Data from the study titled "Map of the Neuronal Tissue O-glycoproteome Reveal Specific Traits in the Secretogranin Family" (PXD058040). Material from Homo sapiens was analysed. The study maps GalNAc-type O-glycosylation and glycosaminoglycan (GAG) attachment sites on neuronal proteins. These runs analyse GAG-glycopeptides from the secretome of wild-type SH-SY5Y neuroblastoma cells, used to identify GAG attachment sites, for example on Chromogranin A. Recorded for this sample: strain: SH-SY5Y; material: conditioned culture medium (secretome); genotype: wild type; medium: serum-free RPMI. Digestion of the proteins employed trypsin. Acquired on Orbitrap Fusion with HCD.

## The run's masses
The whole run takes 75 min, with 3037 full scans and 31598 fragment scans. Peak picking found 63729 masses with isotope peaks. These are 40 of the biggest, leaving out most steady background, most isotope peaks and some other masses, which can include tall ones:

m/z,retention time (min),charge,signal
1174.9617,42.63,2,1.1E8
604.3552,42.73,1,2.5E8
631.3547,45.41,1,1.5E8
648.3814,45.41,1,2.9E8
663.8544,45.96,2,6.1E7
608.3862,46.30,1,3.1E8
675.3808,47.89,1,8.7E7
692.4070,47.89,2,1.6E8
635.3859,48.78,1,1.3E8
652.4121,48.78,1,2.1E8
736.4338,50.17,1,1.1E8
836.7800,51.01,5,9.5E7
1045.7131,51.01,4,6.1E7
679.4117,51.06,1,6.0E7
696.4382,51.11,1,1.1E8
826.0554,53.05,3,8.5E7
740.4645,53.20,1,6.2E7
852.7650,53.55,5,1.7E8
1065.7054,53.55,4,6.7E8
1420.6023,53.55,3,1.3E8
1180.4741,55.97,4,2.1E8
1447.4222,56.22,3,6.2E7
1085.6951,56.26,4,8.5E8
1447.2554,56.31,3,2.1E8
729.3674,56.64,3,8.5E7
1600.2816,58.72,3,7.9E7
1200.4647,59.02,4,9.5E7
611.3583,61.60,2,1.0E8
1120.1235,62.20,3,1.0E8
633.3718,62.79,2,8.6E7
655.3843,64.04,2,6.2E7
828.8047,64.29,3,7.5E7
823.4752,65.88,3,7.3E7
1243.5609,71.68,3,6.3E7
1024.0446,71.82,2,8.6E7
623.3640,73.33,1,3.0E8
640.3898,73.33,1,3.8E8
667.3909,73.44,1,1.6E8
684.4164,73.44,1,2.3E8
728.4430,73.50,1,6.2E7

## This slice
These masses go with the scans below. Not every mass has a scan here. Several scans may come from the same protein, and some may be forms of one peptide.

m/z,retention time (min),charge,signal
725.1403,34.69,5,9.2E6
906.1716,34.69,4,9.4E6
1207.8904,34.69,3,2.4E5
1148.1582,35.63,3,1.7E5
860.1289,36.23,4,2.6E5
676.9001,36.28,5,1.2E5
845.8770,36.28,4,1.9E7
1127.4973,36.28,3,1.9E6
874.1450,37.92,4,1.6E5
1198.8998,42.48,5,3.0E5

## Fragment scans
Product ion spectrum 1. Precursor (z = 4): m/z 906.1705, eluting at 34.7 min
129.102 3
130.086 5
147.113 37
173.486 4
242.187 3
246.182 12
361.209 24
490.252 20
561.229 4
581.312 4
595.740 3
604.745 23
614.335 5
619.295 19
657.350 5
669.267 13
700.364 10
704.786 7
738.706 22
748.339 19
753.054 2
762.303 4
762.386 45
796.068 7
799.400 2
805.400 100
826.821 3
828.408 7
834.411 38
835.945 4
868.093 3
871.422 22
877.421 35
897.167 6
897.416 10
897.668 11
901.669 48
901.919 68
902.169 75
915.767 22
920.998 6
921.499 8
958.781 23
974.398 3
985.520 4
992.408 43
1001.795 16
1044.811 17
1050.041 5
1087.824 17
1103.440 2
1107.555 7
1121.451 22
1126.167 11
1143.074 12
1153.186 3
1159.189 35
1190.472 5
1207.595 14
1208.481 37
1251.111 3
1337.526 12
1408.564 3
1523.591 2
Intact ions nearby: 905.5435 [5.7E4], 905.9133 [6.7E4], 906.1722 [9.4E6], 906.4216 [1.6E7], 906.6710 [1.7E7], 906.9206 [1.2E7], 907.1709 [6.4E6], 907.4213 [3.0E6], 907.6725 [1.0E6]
Ion assignments:
y1 +K 147.113
y2 +V 246.182
y3 +D 361.209
y4 +E 490.252
y5 +E 619.295
y6 +E 748.339
y8 +DE 992.408
y9 +E 1121.451
y9^2+ 561.229
y10 +S 1208.481
y10^2+ 604.745
y11 +E 1337.526
y11^2+ 669.267
y12 +A 1408.564
y12^2+ 704.786
y13 +D 1523.591
y13^2+ 762.303
y14^2+ +E 826.821
b2 +LK 242.187
b16^2+ 835.945
b17^3+ +A 581.312
b18^2+ +V 920.998
b18^3+ 614.335
b19^2+ +E 985.520
b19^3+ 657.350
b20^2+ +E 1050.041
b20^3+ 700.364
b21^2+ +D 1107.555
b21^3+ 738.706
b22^2+ +A 1143.074
b22^3+ 762.386
b23^2+ +E 1207.595
b23^3+ 805.400
b24^2+ +S 1251.111
b24^3+ 834.411
b25^3+ +E 877.421
b26^3+ +D 915.767
b27^3+ +E 958.781
b28^3+ +E 1001.795
b29^3+ +E 1044.811
b30^3+ +E 1087.824
b31^3+ +D 1126.167
b32^3+ +V 1159.189
y1-18 129.102
y1-17 130.086
y8-18 974.398
y9-18 1103.440
y10-18 1190.472
y10-18^2+ 595.740
parent-18^4+ 901.669
parent-17^4+ 901.919
parent-17^4+ isotope 902.169
b18^2+ isotope 921.499
Plausible peptides:
#1 LKC[Carbamidomethyl]GSGPVHISGQHLVAVEEDAESEDEEEEDVK 0.99

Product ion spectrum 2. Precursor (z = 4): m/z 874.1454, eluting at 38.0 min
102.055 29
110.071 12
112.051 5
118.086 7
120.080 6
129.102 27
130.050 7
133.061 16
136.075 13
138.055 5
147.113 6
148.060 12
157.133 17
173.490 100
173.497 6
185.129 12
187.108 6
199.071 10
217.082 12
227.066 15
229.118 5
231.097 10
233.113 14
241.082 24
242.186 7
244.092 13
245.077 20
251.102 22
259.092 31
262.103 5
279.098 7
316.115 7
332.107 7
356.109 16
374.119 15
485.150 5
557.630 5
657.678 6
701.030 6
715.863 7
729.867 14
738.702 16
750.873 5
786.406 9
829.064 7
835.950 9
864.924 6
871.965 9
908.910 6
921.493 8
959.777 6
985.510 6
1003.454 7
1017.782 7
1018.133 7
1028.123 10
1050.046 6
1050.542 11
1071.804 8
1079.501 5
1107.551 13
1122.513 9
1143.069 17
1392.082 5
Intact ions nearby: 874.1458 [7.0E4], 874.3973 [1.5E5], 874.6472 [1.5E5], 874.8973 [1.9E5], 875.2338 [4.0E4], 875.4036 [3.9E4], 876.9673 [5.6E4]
Compared with scan 1, the neutral mass is about 128.10 Da lighter. Recurring here: scan 1's b2, b16^2+, b19^2+, b20^2+, b21^2+, b21^3+ and b22^2+. Shifted by that mass: that scan's y2 to 118.086 (y1 here), y3 to 233.113 (y2 here).
Ion assignments:
y1 +V 118.086
y2 +D 233.113
b2 +LK 242.186
b14^2+ 729.867
b15^2+ +L 786.406
b16^2+ +V 835.950
b16^3+ 557.630
b19^2+ +AVE 985.510
b20^2+ +E 1050.046
b21^2+ +D 1107.551
b21^3+ 738.702
b22^2+ +A 1143.069
imm. E 102.055
imm. H 110.071
b20^2+ isotope 1050.542
Plausible peptides:
#1 LKC[Carbamidomethyl]GSGPVHISGQHLVAVEEDAESEDEEEEDV 0.90

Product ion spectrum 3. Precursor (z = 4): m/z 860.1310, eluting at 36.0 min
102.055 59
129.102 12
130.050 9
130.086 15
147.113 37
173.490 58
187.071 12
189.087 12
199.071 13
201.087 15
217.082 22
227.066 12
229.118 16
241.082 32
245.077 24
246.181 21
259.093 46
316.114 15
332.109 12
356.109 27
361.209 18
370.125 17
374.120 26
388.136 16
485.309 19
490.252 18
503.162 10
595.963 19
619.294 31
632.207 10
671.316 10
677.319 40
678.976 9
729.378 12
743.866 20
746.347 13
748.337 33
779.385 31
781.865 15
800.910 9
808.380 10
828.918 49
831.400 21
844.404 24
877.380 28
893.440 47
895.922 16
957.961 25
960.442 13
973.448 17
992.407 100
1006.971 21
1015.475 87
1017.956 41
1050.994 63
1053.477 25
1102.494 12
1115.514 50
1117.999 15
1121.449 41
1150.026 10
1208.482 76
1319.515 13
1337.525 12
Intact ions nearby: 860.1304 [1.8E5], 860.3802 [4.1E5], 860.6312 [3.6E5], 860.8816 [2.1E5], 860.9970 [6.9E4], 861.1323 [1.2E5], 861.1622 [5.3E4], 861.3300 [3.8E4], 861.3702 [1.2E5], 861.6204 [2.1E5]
Relative to scan 1, this peptide measures about 184.16 Da lighter. Recurring here: scan 1's y3, y4, y5, y6, y8, y9, y10 and y11. Shifted by that mass, divided by the ion's charge: that scan's b16^2+ to 743.866 (b14^2+ here), b18^2+ to 828.918 (b16^2+ here), b19^2+ to 893.440 (b17^2+ here), b19^3+ to 595.963 (b17^3+ here), b20^2+ to 957.961 (b18^2+ here).
Ion assignments:
y1 +K 147.113
y2 +V 246.181
y3 +D 361.209
y4 +E 490.252
y5 +E 619.294
y6 +E 748.337
y7 +E 877.380
y8 +D 992.407
y9 +E 1121.449
y10 +S 1208.482
y11 +E 1337.525
b8 808.380
b14^2+ 743.866
b15^2+ +A 779.385
b16^2+ +V 828.918
b17^2+ +E 893.440
b17^3+ 595.963
b18^2+ +E 957.961
b19^2+ +D 1015.475
b19^3+ 677.319
b20^2+ +A 1050.994
b21^2+ +E 1115.514
y1-18 129.102
y1-17 130.086
y11-18 1319.515
b19-17^2+ 1006.971
b22-18^2+ 1150.026
internal-DA 187.071
internal-ES-28 189.087
internal-ES-18 199.071
internal-AE 201.087
internal-ES 217.082
internal-ED-18 227.066
internal-VE 229.118
internal-EE-18 241.082
internal-ED 245.077
internal-EE 259.093
internal-EDA 316.114
internal-SED 332.109
internal-EED-18 356.109
internal-EEE-18 370.125
internal-EED 374.120
internal-EEE 388.136
internal-EDEE 503.162
imm. E 102.055
Plausible peptides:
#1 C[Carbamidomethyl]GSGPVHISGQH[Carbamidomethyl]LVAVEEDAESEDEEEEDVK 0.60
#2 C[Carbamidomethyl]GSGPVH[Carbamidomethyl]ISGQHLVAVEEDAESEDEEEEDVK 0.05
#3 other 0.35
Positional isomers that this scan does not fully resolve.

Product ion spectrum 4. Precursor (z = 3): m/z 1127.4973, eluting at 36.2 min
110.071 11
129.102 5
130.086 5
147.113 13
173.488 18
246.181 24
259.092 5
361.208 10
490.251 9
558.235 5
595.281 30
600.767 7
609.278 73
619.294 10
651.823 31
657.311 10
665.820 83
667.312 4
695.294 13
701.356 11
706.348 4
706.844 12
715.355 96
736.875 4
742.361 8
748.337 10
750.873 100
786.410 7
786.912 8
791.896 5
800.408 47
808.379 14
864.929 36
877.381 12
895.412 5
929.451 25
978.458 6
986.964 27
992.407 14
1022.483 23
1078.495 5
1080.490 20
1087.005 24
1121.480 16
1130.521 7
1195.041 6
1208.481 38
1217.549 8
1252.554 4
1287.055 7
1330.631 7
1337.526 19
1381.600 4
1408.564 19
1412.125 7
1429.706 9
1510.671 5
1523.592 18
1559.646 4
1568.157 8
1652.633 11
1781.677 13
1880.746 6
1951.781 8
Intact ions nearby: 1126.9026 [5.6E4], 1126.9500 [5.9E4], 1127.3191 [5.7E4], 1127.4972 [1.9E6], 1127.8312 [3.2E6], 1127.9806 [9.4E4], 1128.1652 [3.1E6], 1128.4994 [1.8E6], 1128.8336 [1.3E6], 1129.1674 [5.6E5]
Compared with scan 1, this peptide measures about 241.18 Da lighter. The peaks in common include that scan's y4, y5, y6, y8, y10, y11, y12 and y13. Moved by the same mass, divided by the ion's charge: that scan's b16^2+ to 715.355 (b14^2+ here), b18^2+ to 800.408 (b16^2+ here), b19^2+ to 864.929 (b17^2+ here), b20^2+ to 929.451 (b18^2+ here), b21^2+ to 986.964 (b19^2+ here).
Ion assignments:
y1 +K 147.113
y2 +V 246.181
y3 +D 361.208
y4 +E 490.251
y5 +E 619.294
y6 +E 748.337
y7 +E 877.381
y8 +D 992.407
y10 +SE 1208.481
y11 +E 1337.526
y12 +A 1408.564
y13 +D 1523.592
y14 +E 1652.633
y15 +E 1781.677
y16 +V 1880.746
y17 +A 1951.781
y23^2+ 1287.055
y25^2+ +HI 1412.125
b6 558.235
b7 +H 695.294
b8 +I 808.379
b9 +S 895.412
b11 +GQ 1080.490
b12 +H 1217.549
b12^2+ 609.278
b13 +L 1330.631
b13^2+ 665.820
b14 +V 1429.706
b14^2+ 715.355
b15^2+ +A 750.873
b16^2+ +V 800.408
b17^2+ +E 864.929
b18^2+ +E 929.451
b19^2+ +D 986.964
b20^2+ +A 1022.483
b21^2+ +E 1087.005
b22^2+ +S 1130.521
b23^2+ +E 1195.041
b24^2+ +D 1252.554
b26^2+ +EE 1381.600
b29^2+ +EED 1568.157
y1-18 129.102
y1-17 130.086
b12-17^2+ 600.767
b13-17^2+ 657.311
b14-18^2+ 706.348
b14-17^2+ 706.844
b15-17^2+ 742.361
b16-17^2+ 791.896
b19-17^2+ 978.458
b21-17^2+ 1078.495
b29-17^2+ 1559.646
internal-EE 259.092
imm. H 110.071
Plausible peptides:
#1 C[Carbamidomethyl]GSGPVHISGQHLVAVEEDAESEDEEEEDVK 0.99

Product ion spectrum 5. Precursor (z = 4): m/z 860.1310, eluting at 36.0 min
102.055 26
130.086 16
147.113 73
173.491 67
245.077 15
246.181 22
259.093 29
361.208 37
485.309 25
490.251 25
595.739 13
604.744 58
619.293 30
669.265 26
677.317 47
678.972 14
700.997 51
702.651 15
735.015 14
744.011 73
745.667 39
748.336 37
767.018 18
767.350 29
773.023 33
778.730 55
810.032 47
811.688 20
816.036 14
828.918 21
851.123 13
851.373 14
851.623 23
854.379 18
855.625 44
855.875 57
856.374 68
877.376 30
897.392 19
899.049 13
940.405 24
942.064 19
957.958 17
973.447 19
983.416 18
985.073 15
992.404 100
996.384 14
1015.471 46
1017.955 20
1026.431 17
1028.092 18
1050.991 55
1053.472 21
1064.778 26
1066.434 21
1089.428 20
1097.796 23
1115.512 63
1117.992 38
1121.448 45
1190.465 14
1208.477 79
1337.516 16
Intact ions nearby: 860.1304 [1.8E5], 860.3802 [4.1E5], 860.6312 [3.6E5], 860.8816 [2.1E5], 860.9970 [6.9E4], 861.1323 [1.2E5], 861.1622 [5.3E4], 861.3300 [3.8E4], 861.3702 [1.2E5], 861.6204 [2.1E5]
Ion assignments:
y1 +K 147.113
y2 +V 246.181
y3 +D 361.208
y4 +E 490.251
y5 +E 619.293
y6 +E 748.336
y7 +E 877.376
y8 +D 992.404
y9 +E 1121.448
y10 +S 1208.477
y10^2+ 604.744
y11 +E 1337.516
y11^2+ 669.265
b16^2+ 828.918
b18^2+ +EE 957.958
b19^2+ +D 1015.471
b19^3+ 677.317
b20^2+ +A 1050.991
b20^3+ 700.997
b21^2+ +E 1115.512
b21^3+ 744.011
b22^3+ +S 773.023
b23^3+ +E 816.036
b24^3+ +D 854.379
b25^3+ +E 897.392
b26^3+ +E 940.405
b27^3+ +E 983.416
b28^3+ +E 1026.431
b29^3+ +D 1064.778
b30^3+ +V 1097.796
y1-17 130.086
y10-18 1190.465
y10-18^2+ 595.739
parent-18^4+ 855.625
parent-17^4+ 855.875
internal-ED 245.077
internal-EE 259.093
imm. E 102.055
Plausible peptides:
#1 [Carbamidomethyl]-C[Carbamidomethyl]GSGPVHISGQHLVAVEEDAESEDEEEEDVK 0.10
#2 C[Carbamidomethyl]GSGPVH[Carbamidomethyl]ISGQHLVAVEEDAESEDEEEEDVK 0.10
#3 C[Carbamidomethyl]GSGPVHISGQH[Carbamidomethyl]LVAVEEDAESEDEEEEDVK 0.05
#4 other 0.75
Positional isomers that this scan does not fully resolve.

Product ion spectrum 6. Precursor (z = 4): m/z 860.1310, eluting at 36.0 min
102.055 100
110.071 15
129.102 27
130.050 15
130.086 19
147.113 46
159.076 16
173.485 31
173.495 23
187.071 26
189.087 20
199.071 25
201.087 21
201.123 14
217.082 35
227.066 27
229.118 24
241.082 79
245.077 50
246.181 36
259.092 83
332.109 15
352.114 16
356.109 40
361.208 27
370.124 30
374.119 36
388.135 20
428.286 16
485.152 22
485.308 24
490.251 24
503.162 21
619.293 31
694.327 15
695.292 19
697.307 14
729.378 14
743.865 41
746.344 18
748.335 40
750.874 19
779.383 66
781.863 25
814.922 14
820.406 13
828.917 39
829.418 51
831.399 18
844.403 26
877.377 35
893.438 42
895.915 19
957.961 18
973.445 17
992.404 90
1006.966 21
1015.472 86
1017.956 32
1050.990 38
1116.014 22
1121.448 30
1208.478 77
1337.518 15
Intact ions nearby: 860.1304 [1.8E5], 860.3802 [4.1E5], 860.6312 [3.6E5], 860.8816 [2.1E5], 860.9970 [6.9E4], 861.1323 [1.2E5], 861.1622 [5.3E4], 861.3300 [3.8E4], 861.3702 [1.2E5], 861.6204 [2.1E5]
Relative to scan 4, the neutral mass is about 57.02 Da heavier. Recurring here: that scan's y3, y4, y5, y6, y7, y8, y10 and y11. Moved by the same mass, divided by the ion's charge: scan 4's b13^2+ to 694.327, b14^2+ to 743.865, b15^2+ to 779.383, b16^2+ to 828.917, b17^2+ to 893.438.
Ion assignments:
y1 +K 147.113
y2 +V 246.181
y3 +D 361.208
y4 +E 490.251
y5 +E 619.293
y6 +E 748.335
y7 +E 877.377
y8 +D 992.404
y9 +E 1121.448
y10 +S 1208.478
y11 +E 1337.518
b7 695.292
b13^2+ 694.327
b14^2+ +V 743.865
b15^2+ +A 779.383
b16^2+ +V 828.917
b17^2+ +E 893.438
b18^2+ +E 957.961
b19^2+ +D 1015.472
b20^2+ +A 1050.990
y1-18 129.102
y1-17 130.086
b16-17^2+ 820.406
b19-17^2+ 1006.966
internal-DA-28 159.076
internal-DA 187.071
internal-ES-28 189.087
internal-ES-18 199.071
internal-AE 201.087
internal-IS 201.123
internal-ES 217.082
internal-ED-18 227.066
internal-VE 229.118
internal-EE-18 241.082
internal-ED 245.077
internal-EE 259.092
internal-SED 332.109
internal-EED-18 356.109
internal-EEE-18 370.124
internal-EED 374.119
internal-EEE 388.135
internal-EDEE 503.162
imm. E 102.055
imm. H 110.071
b16^2+ isotope 829.418
Plausible peptides:
#1 C[Carbamidomethyl]GSGPVHISGQH[Carbamidomethyl]LVAVEEDAESEDEEEEDVK 0.60
#2 other 0.40

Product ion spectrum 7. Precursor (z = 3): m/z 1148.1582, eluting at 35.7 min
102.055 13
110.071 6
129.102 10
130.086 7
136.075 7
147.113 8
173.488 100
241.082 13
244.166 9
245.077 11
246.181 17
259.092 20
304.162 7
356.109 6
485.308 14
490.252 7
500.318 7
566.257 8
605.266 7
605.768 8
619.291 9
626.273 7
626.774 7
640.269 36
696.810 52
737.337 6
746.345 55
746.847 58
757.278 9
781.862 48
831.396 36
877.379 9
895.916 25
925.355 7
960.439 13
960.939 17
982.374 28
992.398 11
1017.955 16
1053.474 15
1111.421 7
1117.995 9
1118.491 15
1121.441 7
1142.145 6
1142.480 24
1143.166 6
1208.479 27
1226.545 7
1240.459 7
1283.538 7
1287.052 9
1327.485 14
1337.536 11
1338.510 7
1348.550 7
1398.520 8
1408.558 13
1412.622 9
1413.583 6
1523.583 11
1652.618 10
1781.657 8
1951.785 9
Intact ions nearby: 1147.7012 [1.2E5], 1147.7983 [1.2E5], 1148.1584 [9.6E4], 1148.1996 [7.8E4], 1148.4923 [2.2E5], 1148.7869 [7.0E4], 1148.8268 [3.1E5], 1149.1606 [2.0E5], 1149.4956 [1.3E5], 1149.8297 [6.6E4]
Relative to scan 4, the neutral mass is about 61.98 Da heavier. Recurring here: scan 4's y10, y11, y12, y13, y14, y15, y17 and y23^2+. Shifted by that mass, divided by the ion's charge: that scan's b7 to 757.278, b11 to 1142.480, b12^2+ to 640.269, b13^2+ to 696.810, b14^2+ to 746.345.
Ion assignments:
y1 +K 147.113
y2 +V 246.181
y4 +ED 490.252
y5 +E 619.291
y7 +EE 877.379
y8 +D 992.398
y9 +E 1121.441
y10 +S 1208.479
y11 +E 1337.536
y12 +A 1408.558
y13 +D 1523.583
y14 +E 1652.618
y15 +E 1781.657
y17 +AV 1951.785
y23^2+ 1287.052
b7 757.278
b11 1142.480
b12^2+ +H 640.269
b13^2+ +L 696.810
b14^2+ +V 746.345
b15^2+ +A 781.862
b16^2+ +V 831.396
b17^2+ +E 895.916
b18^2+ +E 960.439
b19^2+ +D 1017.955
b20^2+ +A 1053.474
b21^2+ +E 1117.995
b24^2+ +SED 1283.538
y1-18 129.102
y1-17 130.086
b14-18^2+ 737.337
parent-18^3+ 1142.145
internal-EE-18 241.082
internal-ED 245.077
internal-EE 259.092
imm. E 102.055
imm. H 110.071
b14^2+ isotope 746.847
b18^2+ isotope 960.939
b21^2+ isotope 1118.491
Plausible peptides:
#1 C[Cysteinyl]GSGPVHISGQHLVAVEEDAESEDEEEEDVK 0.80
#2 other 0.20

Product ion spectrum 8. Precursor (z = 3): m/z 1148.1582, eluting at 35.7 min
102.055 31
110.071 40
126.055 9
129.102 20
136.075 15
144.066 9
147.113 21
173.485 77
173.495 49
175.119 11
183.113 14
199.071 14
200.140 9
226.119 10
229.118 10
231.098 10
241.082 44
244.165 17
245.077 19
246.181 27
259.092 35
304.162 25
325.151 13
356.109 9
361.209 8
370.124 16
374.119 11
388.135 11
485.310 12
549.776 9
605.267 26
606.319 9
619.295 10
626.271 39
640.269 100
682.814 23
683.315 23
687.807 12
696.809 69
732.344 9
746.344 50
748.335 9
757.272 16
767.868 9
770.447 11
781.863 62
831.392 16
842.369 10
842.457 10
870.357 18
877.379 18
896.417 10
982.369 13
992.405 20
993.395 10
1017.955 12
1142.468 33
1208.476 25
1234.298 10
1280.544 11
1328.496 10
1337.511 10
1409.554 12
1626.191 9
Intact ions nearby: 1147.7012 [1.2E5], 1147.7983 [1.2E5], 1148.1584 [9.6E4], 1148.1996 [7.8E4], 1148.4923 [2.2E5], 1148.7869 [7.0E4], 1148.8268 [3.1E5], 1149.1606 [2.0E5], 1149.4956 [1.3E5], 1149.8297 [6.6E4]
Relative to scan 4, the neutral mass is about 61.98 Da heavier. The peaks in common include scan 4's y2, y3, y5, y6, y7, y8, y10 and y11. Moved by the same mass, divided by the ion's charge: that scan's b7 to 757.272, b8 to 870.357, b11 to 1142.468, b12^2+ to 640.269, b13^2+ to 696.809.
Ion assignments:
y1 +K 147.113
y2 +V 246.181
y3 +D 361.209
y5 +EE 619.295
y6 +E 748.335
y7 +E 877.379
y8 +D 992.405
y10 +SE 1208.476
y11 +E 1337.511
b7 757.272
b8 +I 870.357
b11 +SGQ 1142.468
b12^2+ +H 640.269
b13^2+ +L 696.809
b14^2+ +V 746.344
b15^2+ +A 781.863
b16^2+ +V 831.392
b19^2+ +EED 1017.955
y1-18 129.102
b13-18^2+ 687.807
a8 842.369
internal-VE 229.118
internal-EE-28 231.098
internal-EE-18 241.082
internal-ED 245.077
internal-EE 259.092
internal-EED-18 356.109
internal-EEE-18 370.124
internal-EED 374.119
internal-EEE 388.135
imm. E 102.055
imm. H 110.071
Plausible peptides:
#1 C[Cysteinyl]GSGPVHISGQHLVAVEEDAESEDEEEEDVK 0.80
#2 other 0.20

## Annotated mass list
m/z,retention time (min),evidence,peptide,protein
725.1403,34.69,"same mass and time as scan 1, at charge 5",LKC[Carbamidomethyl]GSGPVHISGQHLVAVEEDAESEDEEEEDVK,NPM1
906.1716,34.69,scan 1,LKC[Carbamidomethyl]GSGPVHISGQHLVAVEEDAESEDEEEEDVK,NPM1
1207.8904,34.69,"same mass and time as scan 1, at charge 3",LKC[Carbamidomethyl]GSGPVHISGQHLVAVEEDAESEDEEEEDVK,NPM1
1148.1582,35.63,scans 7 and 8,C[Cysteinyl]GSGPVHISGQHLVAVEEDAESEDEEEEDVK (uncertain),"NPM1, if the peptide is right"
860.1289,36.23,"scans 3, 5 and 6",C[Carbamidomethyl]GSGPVHISGQH[Carbamidomethyl]LVAVEEDAESEDEEEEDVK (uncertain),"NPM1, if the peptide is right"
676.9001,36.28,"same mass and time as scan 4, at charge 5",C[Carbamidomethyl]GSGPVHISGQHLVAVEEDAESEDEEEEDVK,NPM1
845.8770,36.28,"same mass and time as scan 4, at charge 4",C[Carbamidomethyl]GSGPVHISGQHLVAVEEDAESEDEEEEDVK,NPM1
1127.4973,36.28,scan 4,C[Carbamidomethyl]GSGPVHISGQHLVAVEEDAESEDEEEEDVK,NPM1
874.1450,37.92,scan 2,LKC[Carbamidomethyl]GSGPVHISGQHLVAVEEDAESEDEEEEDV,NPM1
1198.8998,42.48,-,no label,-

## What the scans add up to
- Scans 1, 2 and 4: 3 peptides of Nucleophosmin (NPM1, P06748). These scans cover residues 102-134 of its 294 residues. Scans 3, 5, 6, 7 and 8 may belong here too.